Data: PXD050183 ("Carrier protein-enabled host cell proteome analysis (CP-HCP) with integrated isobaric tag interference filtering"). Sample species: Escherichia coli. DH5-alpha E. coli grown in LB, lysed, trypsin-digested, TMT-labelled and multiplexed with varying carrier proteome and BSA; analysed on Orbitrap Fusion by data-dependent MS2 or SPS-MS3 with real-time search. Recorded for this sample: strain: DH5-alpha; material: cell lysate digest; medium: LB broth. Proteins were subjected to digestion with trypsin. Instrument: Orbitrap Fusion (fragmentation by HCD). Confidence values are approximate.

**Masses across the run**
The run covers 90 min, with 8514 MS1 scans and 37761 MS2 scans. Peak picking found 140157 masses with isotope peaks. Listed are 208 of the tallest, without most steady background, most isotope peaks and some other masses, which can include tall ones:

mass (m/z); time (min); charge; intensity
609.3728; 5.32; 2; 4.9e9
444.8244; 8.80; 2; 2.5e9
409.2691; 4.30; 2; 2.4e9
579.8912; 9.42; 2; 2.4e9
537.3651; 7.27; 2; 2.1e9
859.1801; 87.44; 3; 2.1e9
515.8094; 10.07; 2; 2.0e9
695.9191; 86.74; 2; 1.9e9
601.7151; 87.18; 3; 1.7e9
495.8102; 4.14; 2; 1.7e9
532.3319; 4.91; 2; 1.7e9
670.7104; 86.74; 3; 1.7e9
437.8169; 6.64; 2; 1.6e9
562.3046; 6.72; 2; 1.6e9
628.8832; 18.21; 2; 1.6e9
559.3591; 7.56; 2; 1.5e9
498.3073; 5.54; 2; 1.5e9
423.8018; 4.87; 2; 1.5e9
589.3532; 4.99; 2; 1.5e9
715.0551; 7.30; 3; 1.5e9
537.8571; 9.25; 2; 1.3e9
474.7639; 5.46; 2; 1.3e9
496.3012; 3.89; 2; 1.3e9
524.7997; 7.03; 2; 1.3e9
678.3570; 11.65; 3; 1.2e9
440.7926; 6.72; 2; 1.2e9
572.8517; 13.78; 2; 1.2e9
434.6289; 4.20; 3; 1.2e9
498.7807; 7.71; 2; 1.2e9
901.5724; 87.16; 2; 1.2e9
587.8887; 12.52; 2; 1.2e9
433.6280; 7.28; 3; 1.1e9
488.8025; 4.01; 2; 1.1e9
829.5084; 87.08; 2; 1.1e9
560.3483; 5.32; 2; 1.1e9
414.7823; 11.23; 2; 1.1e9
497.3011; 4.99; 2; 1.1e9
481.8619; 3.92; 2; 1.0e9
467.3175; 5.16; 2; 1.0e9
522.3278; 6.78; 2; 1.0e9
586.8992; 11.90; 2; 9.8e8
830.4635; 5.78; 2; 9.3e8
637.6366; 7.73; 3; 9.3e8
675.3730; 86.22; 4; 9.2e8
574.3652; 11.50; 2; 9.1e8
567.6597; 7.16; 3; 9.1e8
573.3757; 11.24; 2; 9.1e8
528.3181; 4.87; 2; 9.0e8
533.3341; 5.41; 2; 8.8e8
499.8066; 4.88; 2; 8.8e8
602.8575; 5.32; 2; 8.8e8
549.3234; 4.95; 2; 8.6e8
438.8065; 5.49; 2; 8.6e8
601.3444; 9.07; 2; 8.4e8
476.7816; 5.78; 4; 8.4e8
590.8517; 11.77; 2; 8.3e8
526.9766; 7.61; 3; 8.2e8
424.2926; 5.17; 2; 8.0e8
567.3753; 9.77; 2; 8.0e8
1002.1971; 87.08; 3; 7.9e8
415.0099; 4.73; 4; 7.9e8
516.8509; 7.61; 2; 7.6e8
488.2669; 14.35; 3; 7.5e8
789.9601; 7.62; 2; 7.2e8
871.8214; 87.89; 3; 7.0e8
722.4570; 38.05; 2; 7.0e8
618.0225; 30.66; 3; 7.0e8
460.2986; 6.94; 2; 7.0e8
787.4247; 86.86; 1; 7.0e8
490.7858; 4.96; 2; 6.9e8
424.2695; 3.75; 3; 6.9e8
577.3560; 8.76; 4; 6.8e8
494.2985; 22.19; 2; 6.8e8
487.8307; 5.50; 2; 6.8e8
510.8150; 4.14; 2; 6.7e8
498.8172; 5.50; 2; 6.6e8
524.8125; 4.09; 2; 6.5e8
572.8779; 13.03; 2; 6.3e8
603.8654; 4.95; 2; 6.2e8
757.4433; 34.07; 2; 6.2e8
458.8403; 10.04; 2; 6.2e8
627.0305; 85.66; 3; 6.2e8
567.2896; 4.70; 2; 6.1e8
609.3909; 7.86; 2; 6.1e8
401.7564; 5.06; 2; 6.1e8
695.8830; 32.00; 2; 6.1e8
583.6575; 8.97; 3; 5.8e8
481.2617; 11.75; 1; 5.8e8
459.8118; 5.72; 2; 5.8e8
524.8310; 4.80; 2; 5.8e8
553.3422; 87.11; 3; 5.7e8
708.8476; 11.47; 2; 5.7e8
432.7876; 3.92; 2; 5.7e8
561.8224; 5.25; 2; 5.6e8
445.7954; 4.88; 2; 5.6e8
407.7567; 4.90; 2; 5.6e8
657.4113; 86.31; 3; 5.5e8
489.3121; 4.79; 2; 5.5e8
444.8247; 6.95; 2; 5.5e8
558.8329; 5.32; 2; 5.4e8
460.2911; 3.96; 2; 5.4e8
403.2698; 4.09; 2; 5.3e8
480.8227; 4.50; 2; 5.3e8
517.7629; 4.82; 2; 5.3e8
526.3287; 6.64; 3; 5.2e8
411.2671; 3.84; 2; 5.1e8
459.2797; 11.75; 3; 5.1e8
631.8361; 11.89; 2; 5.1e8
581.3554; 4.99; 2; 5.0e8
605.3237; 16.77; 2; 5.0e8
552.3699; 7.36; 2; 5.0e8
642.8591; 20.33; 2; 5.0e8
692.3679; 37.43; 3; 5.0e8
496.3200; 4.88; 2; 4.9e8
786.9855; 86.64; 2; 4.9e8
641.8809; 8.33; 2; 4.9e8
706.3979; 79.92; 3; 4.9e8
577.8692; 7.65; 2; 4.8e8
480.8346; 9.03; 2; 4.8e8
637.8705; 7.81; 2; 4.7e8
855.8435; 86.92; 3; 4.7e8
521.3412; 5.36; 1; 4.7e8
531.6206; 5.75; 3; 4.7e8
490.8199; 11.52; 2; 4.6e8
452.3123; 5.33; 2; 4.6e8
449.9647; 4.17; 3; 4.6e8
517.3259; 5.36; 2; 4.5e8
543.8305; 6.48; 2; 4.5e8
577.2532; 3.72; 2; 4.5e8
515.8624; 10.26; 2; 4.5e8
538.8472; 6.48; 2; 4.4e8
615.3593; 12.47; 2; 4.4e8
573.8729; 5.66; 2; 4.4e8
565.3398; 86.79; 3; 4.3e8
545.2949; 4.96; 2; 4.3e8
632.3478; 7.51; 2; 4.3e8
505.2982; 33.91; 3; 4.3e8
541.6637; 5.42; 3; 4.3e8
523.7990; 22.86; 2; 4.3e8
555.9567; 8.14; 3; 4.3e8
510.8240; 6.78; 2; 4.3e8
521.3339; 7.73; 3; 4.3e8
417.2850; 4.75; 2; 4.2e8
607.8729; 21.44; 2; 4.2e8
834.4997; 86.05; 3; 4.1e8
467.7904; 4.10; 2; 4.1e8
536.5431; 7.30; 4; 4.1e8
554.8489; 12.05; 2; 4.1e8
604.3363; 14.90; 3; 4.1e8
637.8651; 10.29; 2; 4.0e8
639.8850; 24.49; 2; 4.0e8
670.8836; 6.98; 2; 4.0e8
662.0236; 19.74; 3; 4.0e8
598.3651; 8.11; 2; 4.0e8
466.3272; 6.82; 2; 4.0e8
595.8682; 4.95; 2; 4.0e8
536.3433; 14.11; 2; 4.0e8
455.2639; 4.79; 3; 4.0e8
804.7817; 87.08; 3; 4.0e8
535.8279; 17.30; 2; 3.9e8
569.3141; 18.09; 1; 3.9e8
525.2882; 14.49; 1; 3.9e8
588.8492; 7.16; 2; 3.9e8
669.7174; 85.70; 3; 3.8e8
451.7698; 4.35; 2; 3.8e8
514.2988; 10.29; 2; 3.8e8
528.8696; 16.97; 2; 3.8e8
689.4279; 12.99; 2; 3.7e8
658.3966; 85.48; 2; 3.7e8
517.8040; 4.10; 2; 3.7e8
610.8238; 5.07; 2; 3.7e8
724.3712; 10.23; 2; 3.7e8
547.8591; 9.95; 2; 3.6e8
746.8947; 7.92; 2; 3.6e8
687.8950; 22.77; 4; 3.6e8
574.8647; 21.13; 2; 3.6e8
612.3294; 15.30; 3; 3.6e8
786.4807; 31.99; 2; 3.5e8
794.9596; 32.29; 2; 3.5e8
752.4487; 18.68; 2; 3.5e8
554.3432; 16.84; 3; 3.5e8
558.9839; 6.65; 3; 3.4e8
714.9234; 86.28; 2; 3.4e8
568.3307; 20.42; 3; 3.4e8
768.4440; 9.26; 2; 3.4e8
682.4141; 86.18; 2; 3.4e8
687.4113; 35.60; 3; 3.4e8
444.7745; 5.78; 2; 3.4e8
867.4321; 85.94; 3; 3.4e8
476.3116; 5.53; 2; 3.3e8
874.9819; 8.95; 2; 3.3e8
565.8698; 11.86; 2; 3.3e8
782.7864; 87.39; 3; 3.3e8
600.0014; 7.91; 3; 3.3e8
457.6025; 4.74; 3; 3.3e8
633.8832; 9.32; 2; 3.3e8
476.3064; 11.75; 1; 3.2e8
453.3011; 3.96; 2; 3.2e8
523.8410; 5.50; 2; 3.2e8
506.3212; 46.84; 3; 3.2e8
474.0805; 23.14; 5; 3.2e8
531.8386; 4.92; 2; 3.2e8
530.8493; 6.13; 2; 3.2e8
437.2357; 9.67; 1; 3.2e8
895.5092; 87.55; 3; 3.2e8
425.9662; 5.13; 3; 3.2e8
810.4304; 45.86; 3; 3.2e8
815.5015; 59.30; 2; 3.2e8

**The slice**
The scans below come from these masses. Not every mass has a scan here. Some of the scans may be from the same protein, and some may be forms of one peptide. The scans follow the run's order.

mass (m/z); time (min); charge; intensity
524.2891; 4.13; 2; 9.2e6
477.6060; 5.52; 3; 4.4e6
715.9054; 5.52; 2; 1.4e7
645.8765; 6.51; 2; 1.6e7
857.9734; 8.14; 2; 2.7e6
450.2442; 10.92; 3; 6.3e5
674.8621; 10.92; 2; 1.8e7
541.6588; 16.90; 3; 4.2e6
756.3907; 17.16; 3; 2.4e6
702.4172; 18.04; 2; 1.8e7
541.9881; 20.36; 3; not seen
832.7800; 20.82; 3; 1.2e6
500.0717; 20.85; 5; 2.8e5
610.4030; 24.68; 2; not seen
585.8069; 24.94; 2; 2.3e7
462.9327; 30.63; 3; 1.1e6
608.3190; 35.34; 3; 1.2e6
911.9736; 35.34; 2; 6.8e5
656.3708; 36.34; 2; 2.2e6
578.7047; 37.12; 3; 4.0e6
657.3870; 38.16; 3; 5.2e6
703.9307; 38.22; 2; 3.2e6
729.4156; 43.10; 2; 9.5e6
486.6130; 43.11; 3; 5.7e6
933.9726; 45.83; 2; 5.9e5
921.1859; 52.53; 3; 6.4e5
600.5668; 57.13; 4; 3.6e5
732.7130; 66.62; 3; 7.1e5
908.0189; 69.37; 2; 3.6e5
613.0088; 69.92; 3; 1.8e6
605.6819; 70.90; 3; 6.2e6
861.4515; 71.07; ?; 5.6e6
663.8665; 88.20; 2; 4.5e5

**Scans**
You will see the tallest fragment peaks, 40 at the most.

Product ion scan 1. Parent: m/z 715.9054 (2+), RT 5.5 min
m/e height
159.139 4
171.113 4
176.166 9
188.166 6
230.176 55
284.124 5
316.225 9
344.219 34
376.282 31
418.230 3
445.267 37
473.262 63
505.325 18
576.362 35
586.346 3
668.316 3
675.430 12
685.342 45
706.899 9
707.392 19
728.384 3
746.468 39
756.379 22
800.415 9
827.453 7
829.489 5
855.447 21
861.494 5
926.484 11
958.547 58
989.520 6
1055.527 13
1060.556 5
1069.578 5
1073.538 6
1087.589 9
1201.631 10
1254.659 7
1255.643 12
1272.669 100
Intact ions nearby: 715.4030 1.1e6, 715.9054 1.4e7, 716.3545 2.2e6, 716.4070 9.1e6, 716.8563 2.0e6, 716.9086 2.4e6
Candidate: [+229.1629]-NEPDAVAEK[+229.1629]
How sure: 0.99
Other candidates: none found
From: Serine--tRNA ligase (serS, P0A8L3)
Peak annotations:
376.282,y1 +K[+229.1629]
505.325,y2 +E
576.362,y3 +A
675.430,y4 +V
746.468,y5 +A
861.494,y6 +D
958.547,y7 +P
1087.589,y8 +E
344.219,b1 +[+229.1629]-N
473.262,b2 +E
685.342,b4 +PD
756.379,b5 +A
855.447,b6 +V
926.484,b7 +A
1055.527,b8 +E
1069.578,y8-H2O
668.316,b4-NH3
316.225,a1
445.267,a2
728.384,a5
827.453,a6
706.899,precursor-H2O++
707.392,precursor-NH3++
171.113,int. AV
284.124,int. PDA

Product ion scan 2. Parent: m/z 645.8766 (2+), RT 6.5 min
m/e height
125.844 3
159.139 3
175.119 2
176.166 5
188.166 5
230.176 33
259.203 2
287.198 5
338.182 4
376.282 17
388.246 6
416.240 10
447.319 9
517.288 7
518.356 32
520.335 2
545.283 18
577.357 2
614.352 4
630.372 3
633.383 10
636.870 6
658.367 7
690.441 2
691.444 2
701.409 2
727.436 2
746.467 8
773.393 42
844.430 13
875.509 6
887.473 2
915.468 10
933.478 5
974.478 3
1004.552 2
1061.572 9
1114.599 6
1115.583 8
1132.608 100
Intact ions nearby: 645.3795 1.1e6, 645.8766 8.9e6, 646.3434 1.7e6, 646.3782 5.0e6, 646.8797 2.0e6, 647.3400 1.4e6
Candidate: [+229.1629]-GEELDAAK[+229.1629]
How sure: 0.99
Other candidates: none found
From: Serine--tRNA ligase (serS, P0A8L3)
Peak annotations:
376.282,y1 +K[+229.1629]
447.319,y2 +A
518.356,y3 +A
633.383,y4 +D
746.467,y5 +L
875.509,y6 +E
1004.552,y7 +E
287.198,b1 +[+229.1629]-G
416.240,b2 +E
545.283,b3 +E
658.367,b4 +L
773.393,b5 +D
844.430,b6 +A
915.468,b7 +A
259.203,a1
388.246,a2
517.288,a3
630.372,a4
887.473,a7
636.870,precursor-H2O++

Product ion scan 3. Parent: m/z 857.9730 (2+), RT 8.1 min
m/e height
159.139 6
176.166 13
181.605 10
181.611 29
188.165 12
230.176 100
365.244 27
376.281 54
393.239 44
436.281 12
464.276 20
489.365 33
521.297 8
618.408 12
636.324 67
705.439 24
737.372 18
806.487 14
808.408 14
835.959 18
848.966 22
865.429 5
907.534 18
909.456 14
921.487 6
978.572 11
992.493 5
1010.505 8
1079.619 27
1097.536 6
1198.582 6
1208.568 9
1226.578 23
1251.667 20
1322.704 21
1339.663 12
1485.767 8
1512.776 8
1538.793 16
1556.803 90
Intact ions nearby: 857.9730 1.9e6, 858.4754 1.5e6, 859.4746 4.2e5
Candidate: unidentified

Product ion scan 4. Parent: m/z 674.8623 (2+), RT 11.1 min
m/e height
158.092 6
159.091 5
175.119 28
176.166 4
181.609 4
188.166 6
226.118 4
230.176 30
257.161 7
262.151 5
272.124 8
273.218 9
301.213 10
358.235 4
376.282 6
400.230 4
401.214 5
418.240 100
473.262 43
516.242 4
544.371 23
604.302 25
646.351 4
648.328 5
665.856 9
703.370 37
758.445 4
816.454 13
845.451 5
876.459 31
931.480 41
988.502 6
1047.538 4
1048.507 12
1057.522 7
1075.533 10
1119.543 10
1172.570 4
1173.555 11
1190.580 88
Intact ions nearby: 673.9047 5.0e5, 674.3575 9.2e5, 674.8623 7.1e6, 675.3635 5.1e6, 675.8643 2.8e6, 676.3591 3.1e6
Candidate: [+229.1629]-AGDMVIDGSVR
How sure: 0.99
Other candidates: none found
From: ATP synthase subunit delta (atpH, P0ABA5)
Peak annotations:
175.119,y1 +R
418.240,y4 +GSV
646.351,y6 +ID
876.459,y8 +MV
1048.507,y10 +GD
358.235,b2 +[+229.1629]-AG
473.262,b3 +D
604.302,b4 +M
703.370,b5 +V
816.454,b6 +I
931.480,b7 +D
988.502,b8 +G
1075.533,b9 +S
158.092,y1-NH3
257.161,y2-NH3
400.230,y4-H2O
401.214,y4-NH3
516.242,y5-NH3
1057.522,b9-H2O
1047.538,a9
665.856,precursor-H2O++

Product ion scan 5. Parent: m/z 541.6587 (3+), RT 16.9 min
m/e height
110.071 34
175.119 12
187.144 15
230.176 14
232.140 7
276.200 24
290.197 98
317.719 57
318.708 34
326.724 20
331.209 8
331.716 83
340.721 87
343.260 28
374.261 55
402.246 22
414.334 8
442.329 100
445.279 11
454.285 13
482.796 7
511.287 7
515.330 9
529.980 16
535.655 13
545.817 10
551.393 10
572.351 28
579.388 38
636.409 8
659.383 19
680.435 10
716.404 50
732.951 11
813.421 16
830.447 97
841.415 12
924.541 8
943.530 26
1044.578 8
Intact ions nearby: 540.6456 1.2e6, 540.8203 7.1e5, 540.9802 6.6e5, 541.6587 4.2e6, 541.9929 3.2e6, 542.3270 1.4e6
Candidate: [+229.1629]-LVHTLNGSGLAVGR
How sure: 0.99
Other candidates: none found
From: Serine--tRNA ligase (serS, P0A8L3)
Peak annotations:
175.119,y1 +R
232.140,y2 +G
331.209,y3 +V
402.246,y4 +A
515.330,y5 +L
572.351,y6 +G
659.383,y7 +S
716.404,y8 +G
830.447,y9 +N
943.530,y10 +L
1044.578,y11 +T
579.388,b3 +[+229.1629]-LVH
290.197,b3++
680.435,b4 +T
340.721,b4++
454.285,b6++ +LN
482.796,b7++ +G
813.421,y9-NH3
331.716,b4-H2O++
445.279,b6-H2O++
545.817,b9-H2O++
551.393,a3
535.655,precursor-H2O+++
110.071,imm. H

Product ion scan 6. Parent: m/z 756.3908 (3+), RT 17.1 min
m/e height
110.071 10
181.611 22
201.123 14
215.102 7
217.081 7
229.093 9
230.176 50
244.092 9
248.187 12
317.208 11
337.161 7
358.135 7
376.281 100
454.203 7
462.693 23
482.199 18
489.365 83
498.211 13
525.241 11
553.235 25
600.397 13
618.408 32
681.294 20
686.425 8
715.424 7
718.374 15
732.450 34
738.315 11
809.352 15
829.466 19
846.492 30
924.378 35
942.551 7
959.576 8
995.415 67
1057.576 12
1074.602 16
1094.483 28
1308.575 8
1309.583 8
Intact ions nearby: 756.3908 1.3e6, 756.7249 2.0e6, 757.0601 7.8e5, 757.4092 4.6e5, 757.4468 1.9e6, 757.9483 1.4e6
Candidate: SEQHAQGADAVVDLNNELK[+229.1629]
How sure: 0.99
Other candidates: none found
From: Lysine--tRNA ligase (lysS, P0A8N3)
Peak annotations:
618.408,y3 +ELK[+229.1629]
732.450,y4 +N
846.492,y5 +N
959.576,y6 +L
1074.602,y7 +D
217.081,b2 +SE
482.199,b4 +QH
553.235,b5 +A
681.294,b6 +Q
738.315,b7 +G
809.352,b8 +A
924.378,b9 +D
462.693,b9++
995.415,b10 +A
498.211,b10++
1094.483,b11 +V
1308.575,b13 +VD
715.424,y4-NH3
829.466,y5-NH3
942.551,y6-NH3
1057.576,y7-NH3
454.203,a4
525.241,a5
215.102,int. VD
229.093,int. NN
244.092,int. NE
337.161,int. QHA
358.135,int. NNE
110.071,imm. H
1309.583,b13 M+1

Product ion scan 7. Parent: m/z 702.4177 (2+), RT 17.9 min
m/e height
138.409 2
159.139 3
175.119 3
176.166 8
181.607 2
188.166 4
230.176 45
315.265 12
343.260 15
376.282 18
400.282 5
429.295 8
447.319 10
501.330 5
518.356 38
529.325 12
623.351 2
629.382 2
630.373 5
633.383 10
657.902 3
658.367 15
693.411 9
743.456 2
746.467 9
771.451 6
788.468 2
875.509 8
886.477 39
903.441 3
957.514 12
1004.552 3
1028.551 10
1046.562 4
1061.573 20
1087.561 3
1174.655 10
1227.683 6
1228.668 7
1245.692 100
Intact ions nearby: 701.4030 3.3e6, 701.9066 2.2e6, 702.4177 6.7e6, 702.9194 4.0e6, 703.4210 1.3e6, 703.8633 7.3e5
Compared with scan 2, this peptide measures about 113.08 Da heavier. Shared peaks include that scan's y1, y2, y3, y4, y5, y6 and y7. Shifted by that mass: that scan's b1 to 400.282 (b2 here), b2 to 529.325 (b3 here), b3 to 658.367 (b4 here), b4 to 771.451 (b5 here), b5 to 886.477 (b6 here).
Candidate: [+229.1629]-LGEELDAAK[+229.1629]
How sure: 0.99
Other candidates: none found
From: Serine--tRNA ligase (serS, P0A8L3)
Peak annotations:
376.282,y1 +K[+229.1629]
447.319,y2 +A
518.356,y3 +A
633.383,y4 +D
746.467,y5 +L
875.509,y6 +E
1004.552,y7 +E
1061.573,y8 +G
343.260,b1 +[+229.1629]-L
400.282,b2 +G
529.325,b3 +E
658.367,b4 +E
771.451,b5 +L
886.477,b6 +D
957.514,b7 +A
1028.551,b8 +A
315.265,a1
501.330,a3
630.373,a4
743.456,a5
693.411,precursor-H2O++

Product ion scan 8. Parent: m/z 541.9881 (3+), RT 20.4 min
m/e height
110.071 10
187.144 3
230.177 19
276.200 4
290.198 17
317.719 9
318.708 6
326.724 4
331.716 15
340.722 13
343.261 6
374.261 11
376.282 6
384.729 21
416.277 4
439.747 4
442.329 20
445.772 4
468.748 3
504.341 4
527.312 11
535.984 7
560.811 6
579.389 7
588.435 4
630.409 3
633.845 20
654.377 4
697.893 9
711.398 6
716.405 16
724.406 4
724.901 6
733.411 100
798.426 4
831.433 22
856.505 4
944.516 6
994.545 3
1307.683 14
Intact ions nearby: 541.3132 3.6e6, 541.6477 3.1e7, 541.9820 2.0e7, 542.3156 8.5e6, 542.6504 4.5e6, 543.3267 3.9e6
Against scan 5, this peptide measures about 0.99 Da heavier. Shared peaks include that scan's b3, b3++, b4++ and y8. Shifted by that mass: that scan's y9 to 831.433, y10 to 944.516.
Candidate: [+229.1629]-LVHTLN[+0.9840]GSGLAVGR
How sure: 0.75
Other candidates: none found
From: Serine--tRNA ligase (serS, P0A8L3), if the peptide is right
Peak annotations:
716.405,y8
831.433,y9 +N[+0.9840]
944.516,y10 +L
343.261,b1 +[+229.1629]-L
442.329,b2 +V
579.389,b3 +H
290.198,b3++
340.722,b4++ +T
331.716,b4-H2O++
445.772,b6-H2O++
535.984,precursor-H2O+++
110.071,imm. H

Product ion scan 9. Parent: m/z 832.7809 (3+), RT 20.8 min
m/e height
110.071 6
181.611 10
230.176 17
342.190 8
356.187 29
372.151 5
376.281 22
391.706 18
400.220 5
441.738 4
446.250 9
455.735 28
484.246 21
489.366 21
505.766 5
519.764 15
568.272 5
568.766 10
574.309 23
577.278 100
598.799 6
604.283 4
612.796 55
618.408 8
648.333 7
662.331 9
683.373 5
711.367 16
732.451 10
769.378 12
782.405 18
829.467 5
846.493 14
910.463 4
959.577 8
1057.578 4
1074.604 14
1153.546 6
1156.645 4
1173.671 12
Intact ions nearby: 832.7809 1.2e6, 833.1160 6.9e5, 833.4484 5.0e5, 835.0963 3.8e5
Against scan 6, the neutral mass is about 229.17 Da heavier. Shared peaks include scan 6's y3, y4, y5, y6 and y7. Moved by the same mass: that scan's b2 to 446.250, b4 to 711.367, b5 to 782.405, b6 to 910.463, b9 to 1153.546.
Candidate: [+229.1629]-SEQHAQGADAVVDLNNELK[+229.1629]
How sure: 0.99
Other candidates: none found
From: Lysine--tRNA ligase (lysS, P0A8N3)
Peak annotations:
376.281,y1 +K[+229.1629]
489.366,y2 +L
618.408,y3 +E
732.451,y4 +N
846.493,y5 +N
959.577,y6 +L
1074.604,y7 +D
1173.671,y8 +V
446.250,b2 +[+229.1629]-SE
574.309,b3 +Q
711.367,b4 +H
356.187,b4++
782.405,b5 +A
391.706,b5++
910.463,b6 +Q
455.735,b6++
484.246,b7++ +G
519.764,b8++ +A
1153.546,b9 +D
577.278,b9++
612.796,b10++ +A
662.331,b11++ +V
769.378,b13++ +VD
829.467,y5-NH3
1057.578,y7-NH3
1156.645,y8-NH3
568.272,b9-H2O++
568.766,b9-NH3++
604.283,b10-NH3++
683.373,a4
372.151,int. QGAD
110.071,imm. H

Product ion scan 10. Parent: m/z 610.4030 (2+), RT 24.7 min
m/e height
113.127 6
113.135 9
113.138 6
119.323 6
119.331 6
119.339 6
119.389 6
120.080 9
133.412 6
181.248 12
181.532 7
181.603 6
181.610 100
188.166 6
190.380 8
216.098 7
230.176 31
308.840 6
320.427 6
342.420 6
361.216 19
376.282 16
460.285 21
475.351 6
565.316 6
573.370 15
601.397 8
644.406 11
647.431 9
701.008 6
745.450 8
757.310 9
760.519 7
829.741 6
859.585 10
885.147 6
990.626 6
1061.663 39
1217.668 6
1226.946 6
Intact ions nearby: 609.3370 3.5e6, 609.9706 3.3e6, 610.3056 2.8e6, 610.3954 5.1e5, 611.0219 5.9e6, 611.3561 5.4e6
Candidate: [+229.1629]-MVIATVK[+229.1629]
How sure: 0.99
Other candidates: none found
From: Methionine synthase (metH, P13009)
Peak annotations:
376.282,y1 +K[+229.1629]
475.351,y2 +V
647.431,y4 +AT
760.519,y5 +I
859.585,y6 +V
361.216,b1 +[+229.1629]-M
460.285,b2 +V
573.370,b3 +I
644.406,b4 +A
745.450,b5 +T
601.397,precursor-H2O++

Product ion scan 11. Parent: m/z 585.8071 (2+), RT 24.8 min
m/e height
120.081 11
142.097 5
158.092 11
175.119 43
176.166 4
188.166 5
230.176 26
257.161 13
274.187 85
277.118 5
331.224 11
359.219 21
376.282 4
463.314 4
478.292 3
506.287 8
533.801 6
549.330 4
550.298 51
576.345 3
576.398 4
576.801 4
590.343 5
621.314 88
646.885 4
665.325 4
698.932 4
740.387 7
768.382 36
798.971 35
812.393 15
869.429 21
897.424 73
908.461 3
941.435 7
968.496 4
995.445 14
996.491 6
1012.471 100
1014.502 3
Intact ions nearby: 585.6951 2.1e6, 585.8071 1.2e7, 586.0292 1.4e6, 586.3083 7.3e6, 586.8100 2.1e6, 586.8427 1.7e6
Candidate: [+229.1629]-EFDFEVR
How sure: 0.95
Other candidates: none found
From: Serine--tRNA ligase (serS, P0A8L3)
Peak annotations:
175.119,y1 +R
274.187,y2 +V
550.298,y4 +FE
665.325,y5 +D
812.393,y6 +F
359.219,b1 +[+229.1629]-E
506.287,b2 +F
621.314,b3 +D
768.382,b4 +F
897.424,b5 +E
996.491,b6 +V
158.092,y1-NH3
257.161,y2-NH3
331.224,a1
478.292,a2
740.387,a4
869.429,a5
968.496,a6
576.801,precursor-H2O++
277.118,int. FE
120.081,imm. F

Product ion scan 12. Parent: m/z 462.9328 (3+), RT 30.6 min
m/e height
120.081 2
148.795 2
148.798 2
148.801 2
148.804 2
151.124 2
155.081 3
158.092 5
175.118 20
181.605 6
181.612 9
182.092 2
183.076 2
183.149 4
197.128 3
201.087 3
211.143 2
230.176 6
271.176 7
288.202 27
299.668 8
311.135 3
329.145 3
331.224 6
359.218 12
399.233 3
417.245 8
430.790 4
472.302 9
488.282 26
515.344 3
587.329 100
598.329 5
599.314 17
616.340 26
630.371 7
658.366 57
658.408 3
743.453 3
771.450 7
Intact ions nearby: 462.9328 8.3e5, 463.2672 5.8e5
Candidate: [+229.1629]-ELDALQAEIR
How sure: 0.99
Other candidates: none found
From: Serine--tRNA ligase (serS, P0A8L3)
Peak annotations:
175.118,y1 +R
288.202,y2 +I
417.245,y3 +E
488.282,y4 +A
616.340,y5 +Q
359.218,b1 +[+229.1629]-E
472.302,b2 +L
587.329,b3 +D
658.366,b4 +A
771.450,b5 +L
158.092,y1-NH3
271.176,y2-NH3
399.233,y3-H2O
598.329,y5-H2O
599.314,y5-NH3
299.668,y5-H2O++
331.224,a1
630.371,a4
743.453,a5
183.076,int. AE-H2O
201.087,int. AE
311.135,int. QAE-H2O
329.145,int. QAE

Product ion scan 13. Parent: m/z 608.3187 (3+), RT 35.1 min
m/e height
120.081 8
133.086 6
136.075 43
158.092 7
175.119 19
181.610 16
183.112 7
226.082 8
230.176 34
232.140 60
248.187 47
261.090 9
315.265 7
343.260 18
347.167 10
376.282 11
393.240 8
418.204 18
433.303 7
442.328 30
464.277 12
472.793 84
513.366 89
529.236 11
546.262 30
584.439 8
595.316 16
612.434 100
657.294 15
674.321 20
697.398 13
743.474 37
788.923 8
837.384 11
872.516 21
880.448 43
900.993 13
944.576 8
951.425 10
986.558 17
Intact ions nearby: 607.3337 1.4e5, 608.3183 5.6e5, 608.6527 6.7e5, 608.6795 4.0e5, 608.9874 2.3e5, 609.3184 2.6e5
Candidate: [+229.1629]-LVAVMENYQQADGR
How sure: 0.99
Other candidates: none found
From: Serine--tRNA ligase (serS, P0A8L3)
Peak annotations:
175.119,y1 +R
232.140,y2 +G
347.167,y3 +D
418.204,y4 +A
546.262,y5 +Q
674.321,y6 +Q
837.384,y7 +Y
951.425,y8 +N
612.434,b4
743.474,b5 +M
872.516,b6 +E
986.558,b7 +N
158.092,y1-NH3
529.236,y5-NH3
657.294,y6-NH3
261.090,int. ME
136.075,imm. Y

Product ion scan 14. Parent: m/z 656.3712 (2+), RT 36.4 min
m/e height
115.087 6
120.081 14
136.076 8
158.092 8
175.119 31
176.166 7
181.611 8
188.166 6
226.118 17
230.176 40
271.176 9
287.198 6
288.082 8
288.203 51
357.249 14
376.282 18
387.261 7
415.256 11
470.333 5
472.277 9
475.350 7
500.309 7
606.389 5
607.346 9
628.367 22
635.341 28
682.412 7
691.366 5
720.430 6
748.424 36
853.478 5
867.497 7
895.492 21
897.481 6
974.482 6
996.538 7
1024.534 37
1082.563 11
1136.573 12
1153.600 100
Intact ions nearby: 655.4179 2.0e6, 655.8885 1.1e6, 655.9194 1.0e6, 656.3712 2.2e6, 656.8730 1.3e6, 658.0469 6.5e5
Candidate: [+229.1629]-GQGYLFELR
How sure: 0.99
Other candidates: none found
From: Transcriptional regulatory protein PhoP (phoP, Q8X738)
Peak annotations:
175.119,y1 +R
288.203,y2 +L
897.481,y7
415.256,b2 +[+229.1629]-GQ
472.277,b3 +G
635.341,b4 +Y
748.424,b5 +L
895.492,b6 +F
1024.534,b7 +E
158.092,y1-NH3
271.176,y2-NH3
387.261,a2
607.346,a4
720.430,a5
867.497,a6
996.538,a7
120.081,imm. F
136.076,imm. Y

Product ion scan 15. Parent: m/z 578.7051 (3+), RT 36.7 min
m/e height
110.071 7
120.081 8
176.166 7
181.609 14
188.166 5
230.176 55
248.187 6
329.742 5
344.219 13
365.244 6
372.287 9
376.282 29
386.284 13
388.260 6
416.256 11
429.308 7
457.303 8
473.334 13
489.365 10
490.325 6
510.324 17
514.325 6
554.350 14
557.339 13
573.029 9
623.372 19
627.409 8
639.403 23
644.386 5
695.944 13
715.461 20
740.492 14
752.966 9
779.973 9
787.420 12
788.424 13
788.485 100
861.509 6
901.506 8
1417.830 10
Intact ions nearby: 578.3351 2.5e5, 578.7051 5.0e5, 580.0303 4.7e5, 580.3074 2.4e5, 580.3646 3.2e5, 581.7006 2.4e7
Candidate: [+229.1629]-K[+229.1629]ALPFIDNK[+229.1629] picked at isotope +1
How sure: 0.30
Other candidates: none found
From: Uncharacterized HTH-type transcriptional regulator YdjF (ydjF, P77721), if the peptide is right
Peak annotations:
376.282,y1 +K[+229.1629]
490.325,y2 +N
329.742,b2++ +[+229.1629]-K[+229.1629]A
386.284,b3++ +L
120.081,imm. F

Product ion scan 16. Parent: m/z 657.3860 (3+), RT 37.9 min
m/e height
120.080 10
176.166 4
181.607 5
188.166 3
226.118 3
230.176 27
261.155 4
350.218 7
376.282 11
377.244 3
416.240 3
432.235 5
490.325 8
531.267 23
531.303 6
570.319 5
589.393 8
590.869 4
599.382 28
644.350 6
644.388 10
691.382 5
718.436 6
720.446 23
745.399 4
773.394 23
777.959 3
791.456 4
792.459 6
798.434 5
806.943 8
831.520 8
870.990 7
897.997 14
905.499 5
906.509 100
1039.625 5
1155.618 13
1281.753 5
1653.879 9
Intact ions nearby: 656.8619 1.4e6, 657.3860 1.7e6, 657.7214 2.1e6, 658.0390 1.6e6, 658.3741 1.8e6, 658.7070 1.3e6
Candidate: [+229.1629]-GEDIEPLRLEVNK[+229.1629]
How sure: 0.99
Other candidates: none found
From: Serine--tRNA ligase (serS, P0A8L3)
Peak annotations:
376.282,y1 +K[+229.1629]
490.325,y2 +N
589.393,y3 +V
718.436,y4 +E
831.520,y5 +L
599.382,y8++ +PLR
720.446,y10++ +IE
777.959,y11++ +D
416.240,b2 +[+229.1629]-GE
531.267,b3 +D
644.350,b4 +I
773.394,b5 +E
570.319,b8++ +PLR
691.382,b10++ +LE
590.869,y8-NH3++
745.399,a5

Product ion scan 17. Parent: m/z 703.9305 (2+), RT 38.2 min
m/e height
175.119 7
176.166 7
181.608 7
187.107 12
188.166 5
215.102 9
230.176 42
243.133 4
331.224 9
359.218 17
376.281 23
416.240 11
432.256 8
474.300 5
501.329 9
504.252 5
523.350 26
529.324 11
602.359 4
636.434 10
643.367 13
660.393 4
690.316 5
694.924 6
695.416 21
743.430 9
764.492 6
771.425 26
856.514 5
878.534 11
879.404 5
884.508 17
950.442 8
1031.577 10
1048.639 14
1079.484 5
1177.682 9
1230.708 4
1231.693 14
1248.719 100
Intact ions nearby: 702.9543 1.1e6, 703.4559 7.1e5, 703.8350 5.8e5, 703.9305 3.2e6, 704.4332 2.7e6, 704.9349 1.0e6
Candidate: [+229.1629]-EGLNQIFK[+229.1629]
How sure: 0.99
Other candidates: none found
From: Iron-sulfur cluster assembly protein SufA (sufA, P77667)
Peak annotations:
376.281,y1 +K[+229.1629]
523.350,y2 +F
636.434,y3 +I
764.492,y4 +Q
878.534,y5 +N
1048.639,y7 +GL
359.218,b1 +[+229.1629]-E
416.240,b2 +G
529.324,b3 +L
643.367,b4 +N
771.425,b5 +Q
884.508,b6 +I
1031.577,b7 +F
331.224,a1
501.329,a3
743.430,a5
856.514,a6
694.924,precursor-H2O++
695.416,precursor-NH3++

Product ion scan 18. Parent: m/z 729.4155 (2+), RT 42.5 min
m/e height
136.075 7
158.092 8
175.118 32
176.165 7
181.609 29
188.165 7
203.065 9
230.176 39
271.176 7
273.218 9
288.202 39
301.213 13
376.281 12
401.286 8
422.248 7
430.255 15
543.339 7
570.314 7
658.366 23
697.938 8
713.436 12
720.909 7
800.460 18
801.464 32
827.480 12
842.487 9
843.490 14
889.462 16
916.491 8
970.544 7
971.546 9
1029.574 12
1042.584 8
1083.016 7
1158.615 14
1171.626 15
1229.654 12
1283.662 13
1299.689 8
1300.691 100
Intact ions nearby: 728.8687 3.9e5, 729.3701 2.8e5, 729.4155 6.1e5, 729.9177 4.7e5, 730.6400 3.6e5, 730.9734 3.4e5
Compared with scan 12, the neutral mass is about 71.04 Da heavier. The peaks in common include scan 12's y1 and y2. Moved by the same mass: scan 12's b1 to 430.255 (b2 here), b2 to 543.339 (b3 here), b3 to 658.366 (b4 here), b5 to 842.487 (b6 here).
Candidate: [+229.1629]-AELDALQAEIR
How sure: 0.99
Other candidates: none found
From: Serine--tRNA ligase (serS, P0A8L3)
Peak annotations:
175.118,y1 +R
288.202,y2 +I
800.460,y7
301.213,b1 +[+229.1629]-A
430.255,b2 +E
543.339,b3 +L
658.366,b4 +D
842.487,b6 +AL
970.544,b7 +Q
158.092,y1-NH3
271.176,y2-NH3
570.314,y10-H2O++
273.218,a1
720.909,precursor-NH3++

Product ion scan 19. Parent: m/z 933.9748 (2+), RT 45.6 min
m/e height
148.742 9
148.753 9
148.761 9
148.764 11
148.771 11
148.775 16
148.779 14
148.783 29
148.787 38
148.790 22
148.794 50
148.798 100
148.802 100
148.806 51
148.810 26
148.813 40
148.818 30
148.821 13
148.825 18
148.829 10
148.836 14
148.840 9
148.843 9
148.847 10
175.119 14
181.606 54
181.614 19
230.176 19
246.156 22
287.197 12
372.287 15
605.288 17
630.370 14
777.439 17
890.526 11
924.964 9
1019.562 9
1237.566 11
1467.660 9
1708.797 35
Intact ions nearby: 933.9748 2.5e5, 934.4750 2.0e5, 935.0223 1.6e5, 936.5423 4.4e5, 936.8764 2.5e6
Candidate: [+229.1629]-GITEFIEQDTEEAR
How sure: 0.99
Other candidates: none found
From: Methionine synthase (metH, P13009)
Peak annotations:
175.119,y1 +R
246.156,y2 +A
605.288,y5 +TEE
1237.566,y10
1467.660,y12 +TE
287.197,b1 +[+229.1629]-G
630.370,b4 +ITE
777.439,b5 +F
890.526,b6 +I
1019.562,b7 +E
372.287,a2
924.964,precursor-H2O++

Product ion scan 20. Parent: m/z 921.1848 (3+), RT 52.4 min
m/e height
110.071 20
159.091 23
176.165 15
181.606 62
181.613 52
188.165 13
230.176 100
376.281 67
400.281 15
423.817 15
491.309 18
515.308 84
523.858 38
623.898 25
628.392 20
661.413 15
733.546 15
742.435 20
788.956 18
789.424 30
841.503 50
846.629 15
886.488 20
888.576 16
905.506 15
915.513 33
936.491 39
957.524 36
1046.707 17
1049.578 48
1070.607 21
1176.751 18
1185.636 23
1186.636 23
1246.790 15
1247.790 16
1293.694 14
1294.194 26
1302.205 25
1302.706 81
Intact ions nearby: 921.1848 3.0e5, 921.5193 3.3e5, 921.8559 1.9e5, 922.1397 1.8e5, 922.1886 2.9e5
Candidate: [+229.1629]-GLDINSGALDSNEAEAEIK[+229.1629]K[+229.1629]
How sure: 0.99
Other candidates: none found
From: Uncharacterized HTH-type transcriptional regulator YdjF (ydjF, P77721)
Peak annotations:
376.281,y1 +K[+229.1629]
733.546,y2 +K[+229.1629]
846.629,y3 +I
423.817,y3++
1046.707,y5 +AE
523.858,y5++
1246.790,y7 +AE
623.898,y7++
788.956,y10++ +SNE
400.281,b2 +[+229.1629]-GL
515.308,b3 +D
628.392,b4 +I
742.435,b5 +N
886.488,b7 +SG
957.524,b8 +A
1070.607,b9 +L
1185.636,b10 +D
915.513,precursor-NH3+++
1186.636,b10 M+1
1247.790,y7 M+1
Likely interfering peptide: [+229.1629]-ITESEFLWQHNQDPM[+15.9949]AVDK[+229.1629] (3+, m/z 921.47): y2 491.309, y4 661.413, b5 789.424, y6 905.506, b6 936.491, b7 1049.578

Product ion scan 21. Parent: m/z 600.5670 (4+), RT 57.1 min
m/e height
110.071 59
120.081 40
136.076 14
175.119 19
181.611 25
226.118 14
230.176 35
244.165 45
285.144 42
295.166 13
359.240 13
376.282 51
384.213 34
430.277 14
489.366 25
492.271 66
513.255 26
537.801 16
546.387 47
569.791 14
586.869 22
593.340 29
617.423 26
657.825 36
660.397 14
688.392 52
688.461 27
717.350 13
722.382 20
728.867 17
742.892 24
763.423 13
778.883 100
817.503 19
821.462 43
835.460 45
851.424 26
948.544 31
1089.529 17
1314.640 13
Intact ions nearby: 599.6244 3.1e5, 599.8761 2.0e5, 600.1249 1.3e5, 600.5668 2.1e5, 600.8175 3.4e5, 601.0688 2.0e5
Candidate: [+229.1629]-DFPVFLHPQTHEEYALAR
How sure: 0.99
Other candidates: none found
From: Multifunctional CCA protein (cca, Q8XBL4)
Peak annotations:
175.119,y1 +R
359.240,y3 +LA
430.277,y4 +A
593.340,y5 +Y
722.382,y6 +E
851.424,y7 +E
1089.529,y9 +TH
1314.640,y11 +PQ
657.825,y11++
688.392,b4
835.460,b5 +F
948.544,b6 +L
717.350,y12-H2O++
226.118,int. PQ
110.071,imm. H
120.081,imm. F
136.076,imm. Y

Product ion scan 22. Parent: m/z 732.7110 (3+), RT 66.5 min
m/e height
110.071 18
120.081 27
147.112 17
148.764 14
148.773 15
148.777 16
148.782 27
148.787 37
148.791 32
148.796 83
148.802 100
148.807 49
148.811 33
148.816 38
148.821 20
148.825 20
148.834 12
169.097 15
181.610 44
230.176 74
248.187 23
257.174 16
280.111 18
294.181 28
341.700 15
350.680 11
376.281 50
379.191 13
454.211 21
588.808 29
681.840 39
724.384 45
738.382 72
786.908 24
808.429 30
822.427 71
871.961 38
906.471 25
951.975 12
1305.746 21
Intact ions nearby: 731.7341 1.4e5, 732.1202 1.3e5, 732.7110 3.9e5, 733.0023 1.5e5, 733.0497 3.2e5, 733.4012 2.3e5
Candidate: unidentified

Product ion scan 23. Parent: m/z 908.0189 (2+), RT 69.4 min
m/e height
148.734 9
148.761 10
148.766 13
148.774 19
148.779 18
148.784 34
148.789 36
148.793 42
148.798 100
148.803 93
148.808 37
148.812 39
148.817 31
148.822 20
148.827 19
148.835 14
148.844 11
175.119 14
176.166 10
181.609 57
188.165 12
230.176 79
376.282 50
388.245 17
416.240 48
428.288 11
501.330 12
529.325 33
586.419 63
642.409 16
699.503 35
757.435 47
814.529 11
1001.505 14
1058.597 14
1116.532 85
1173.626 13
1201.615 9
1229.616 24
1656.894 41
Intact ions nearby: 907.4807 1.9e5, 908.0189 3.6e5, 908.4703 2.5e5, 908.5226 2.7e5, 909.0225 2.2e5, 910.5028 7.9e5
Candidate: [+229.1629]-GEIIDEDDLPIK[+229.1629]
How sure: 0.99
Other candidates: none found
From: Serine--tRNA ligase (serS, P0A8L3)
Peak annotations:
376.282,y1 +K[+229.1629]
586.419,y3 +PI
699.503,y4 +L
814.529,y5 +D
1058.597,y7 +ED
1173.626,y8 +D
416.240,b2 +[+229.1629]-GE
529.325,b3 +I
642.409,b4 +I
757.435,b5 +D
1001.505,b7 +ED
1116.532,b8 +D
1229.616,b9 +L
388.245,a2
501.330,a3

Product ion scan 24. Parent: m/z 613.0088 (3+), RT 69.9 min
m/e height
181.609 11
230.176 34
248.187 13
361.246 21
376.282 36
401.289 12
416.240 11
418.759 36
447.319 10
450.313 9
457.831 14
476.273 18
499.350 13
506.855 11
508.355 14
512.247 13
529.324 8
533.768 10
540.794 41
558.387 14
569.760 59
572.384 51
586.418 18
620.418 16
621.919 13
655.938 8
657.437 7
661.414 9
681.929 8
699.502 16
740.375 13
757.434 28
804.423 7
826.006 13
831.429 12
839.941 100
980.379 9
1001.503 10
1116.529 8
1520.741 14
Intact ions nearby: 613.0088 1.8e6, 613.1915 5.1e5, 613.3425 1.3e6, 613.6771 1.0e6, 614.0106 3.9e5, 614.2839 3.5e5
Relative to scan 23, this peptide measures about 21.98 Da heavier. Recurring here: that scan's b2, b3, b5, b7, y1, y3 and y4.
Candidate: [+229.1629]-GEIIDEDDLPIK[+229.1629], carrying a sodium ion in place of a proton (+21.982 Da) at an undetermined site
How sure: 0.90
Other candidates: none found
From: Serine--tRNA ligase (serS, P0A8L3)
Peak annotations:
376.282,y1 +K[+229.1629]
586.418,y3 +PI
699.502,y4 +L
418.759,y5++ +D[+21.9819]
476.273,y6++ +D
540.794,y7++ +E
416.240,b2 +[+229.1629]-GE
529.324,b3 +I
757.434,b5 +ID
1001.503,b7 +ED

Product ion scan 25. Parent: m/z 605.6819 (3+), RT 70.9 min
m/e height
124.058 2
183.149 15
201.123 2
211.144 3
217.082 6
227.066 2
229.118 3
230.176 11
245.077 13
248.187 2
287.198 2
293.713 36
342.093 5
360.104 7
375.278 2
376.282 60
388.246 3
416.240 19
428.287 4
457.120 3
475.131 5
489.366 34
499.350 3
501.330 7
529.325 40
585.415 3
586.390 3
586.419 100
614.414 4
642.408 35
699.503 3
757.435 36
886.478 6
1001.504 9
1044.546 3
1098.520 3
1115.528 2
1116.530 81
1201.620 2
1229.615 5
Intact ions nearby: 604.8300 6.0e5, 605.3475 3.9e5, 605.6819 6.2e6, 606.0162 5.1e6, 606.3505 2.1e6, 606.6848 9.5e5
Same neutral mass as scan 23, at another charge, but 2 min later. The peaks in common include scan 23's b4, b5, b7, b8, b9, y1, y3 and y4.
Candidate: [+229.1629]-GEIIDEDDLPIK[+229.1629]
How sure: 0.99
Other candidates: none found
From: Serine--tRNA ligase (serS, P0A8L3)
Peak annotations:
376.282,y1 +K[+229.1629]
489.366,y2 +I
586.419,y3 +P
293.713,y3++
699.503,y4 +L
287.198,b1 +[+229.1629]-G
416.240,b2 +E
529.325,b3 +I
642.408,b4 +I
757.435,b5 +D
886.478,b6 +E
1001.504,b7 +D
1116.530,b8 +D
1229.615,b9 +L
1098.520,b8-H2O
388.246,a2
501.330,a3
614.414,a4
1201.620,a9
183.149,int. LP-CO
201.123,int. ID-CO
211.144,int. LP
217.082,int. DE-CO
227.066,int. DE-H2O
229.118,int. ID
245.077,int. DE

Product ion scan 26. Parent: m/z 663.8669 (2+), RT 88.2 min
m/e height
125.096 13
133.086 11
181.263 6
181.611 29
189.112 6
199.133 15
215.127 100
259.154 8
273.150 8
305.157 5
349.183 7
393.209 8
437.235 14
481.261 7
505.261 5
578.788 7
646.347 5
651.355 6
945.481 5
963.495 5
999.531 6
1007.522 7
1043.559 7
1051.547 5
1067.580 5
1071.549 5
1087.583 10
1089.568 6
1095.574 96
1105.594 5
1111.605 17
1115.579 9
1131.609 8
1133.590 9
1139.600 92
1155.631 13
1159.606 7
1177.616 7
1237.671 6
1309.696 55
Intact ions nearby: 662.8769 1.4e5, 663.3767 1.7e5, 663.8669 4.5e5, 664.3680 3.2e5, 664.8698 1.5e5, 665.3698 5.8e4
Candidate: unidentified

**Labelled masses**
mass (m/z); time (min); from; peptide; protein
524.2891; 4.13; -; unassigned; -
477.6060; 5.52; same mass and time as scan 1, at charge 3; [+229.1629]-NEPDAVAEK[+229.1629]; serS
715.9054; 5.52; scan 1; [+229.1629]-NEPDAVAEK[+229.1629]; serS
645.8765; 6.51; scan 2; [+229.1629]-GEELDAAK[+229.1629]; serS
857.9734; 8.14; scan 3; unassigned; -
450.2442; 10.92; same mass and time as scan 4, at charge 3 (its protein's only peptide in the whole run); [+229.1629]-AGDMVIDGSVR; atpH (rests on one peptide)
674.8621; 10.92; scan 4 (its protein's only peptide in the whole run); [+229.1629]-AGDMVIDGSVR; atpH (rests on one peptide)
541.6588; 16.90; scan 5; [+229.1629]-LVHTLNGSGLAVGR; serS
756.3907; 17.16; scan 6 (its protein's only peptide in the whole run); SEQHAQGADAVVDLNNELK[+229.1629]; lysS (rests on one peptide)
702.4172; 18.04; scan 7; [+229.1629]-LGEELDAAK[+229.1629]; serS
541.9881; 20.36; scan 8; [+229.1629]-LVHTLN[+0.9840]GSGLAVGR (uncertain); serS, if the peptide is right
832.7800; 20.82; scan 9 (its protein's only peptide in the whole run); [+229.1629]-SEQHAQGADAVVDLNNELK[+229.1629]; lysS (rests on one peptide)
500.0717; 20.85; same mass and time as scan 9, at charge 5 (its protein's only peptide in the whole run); [+229.1629]-SEQHAQGADAVVDLNNELK[+229.1629]; lysS (rests on one peptide)
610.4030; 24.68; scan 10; [+229.1629]-MVIATVK[+229.1629]; metH
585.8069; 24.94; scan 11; [+229.1629]-EFDFEVR; serS
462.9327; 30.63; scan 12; [+229.1629]-ELDALQAEIR; serS
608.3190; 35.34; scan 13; [+229.1629]-LVAVMENYQQADGR; serS
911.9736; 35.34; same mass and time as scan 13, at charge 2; [+229.1629]-LVAVMENYQQADGR; serS
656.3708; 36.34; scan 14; [+229.1629]-GQGYLFELR; phoP
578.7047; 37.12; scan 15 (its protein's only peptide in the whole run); [+229.1629]-K[+229.1629]ALPFIDNK[+229.1629] picked at isotope +1 (only a guess); ydjF, if the peptide is right (rests on one peptide)
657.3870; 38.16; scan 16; [+229.1629]-GEDIEPLRLEVNK[+229.1629]; serS
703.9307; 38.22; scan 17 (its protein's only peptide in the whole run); [+229.1629]-EGLNQIFK[+229.1629]; sufA (rests on one peptide)
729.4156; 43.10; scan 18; [+229.1629]-AELDALQAEIR; serS
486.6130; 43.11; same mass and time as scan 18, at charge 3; [+229.1629]-AELDALQAEIR; serS
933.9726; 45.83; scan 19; [+229.1629]-GITEFIEQDTEEAR; metH
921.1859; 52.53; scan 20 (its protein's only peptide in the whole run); [+229.1629]-GLDINSGALDSNEAEAEIK[+229.1629]K[+229.1629]; ydjF (rests on one peptide)
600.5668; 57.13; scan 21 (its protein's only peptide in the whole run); [+229.1629]-DFPVFLHPQTHEEYALAR; cca (rests on one peptide)
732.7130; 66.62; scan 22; unassigned; -
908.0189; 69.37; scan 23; [+229.1629]-GEIIDEDDLPIK[+229.1629]; serS
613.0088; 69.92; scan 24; [+229.1629]-GEIIDEDDLPIK[+229.1629] and a sodium ion in place of a proton (+21.982 Da), position not fixed by the fragments; serS
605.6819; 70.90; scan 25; [+229.1629]-GEIIDEDDLPIK[+229.1629]; serS
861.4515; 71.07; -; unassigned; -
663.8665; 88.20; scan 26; unassigned; -

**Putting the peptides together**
- Scans 1, 2, 5, 7, 11, 12, 13, 16, 18, 23, 24 and 25: 10 peptides of Serine--tRNA ligase (serS, P0A8L3). These scans cover residues 9-17, 65-97, 131-137, 248-259, 384-397 and 399-412 of its 430 residues. Scan 8 may belong here too.
- Scans 10 and 19: 2 peptides of Methionine synthase (metH, P13009). These scans cover residues 670-683 and 749-755 of its 1227 residues.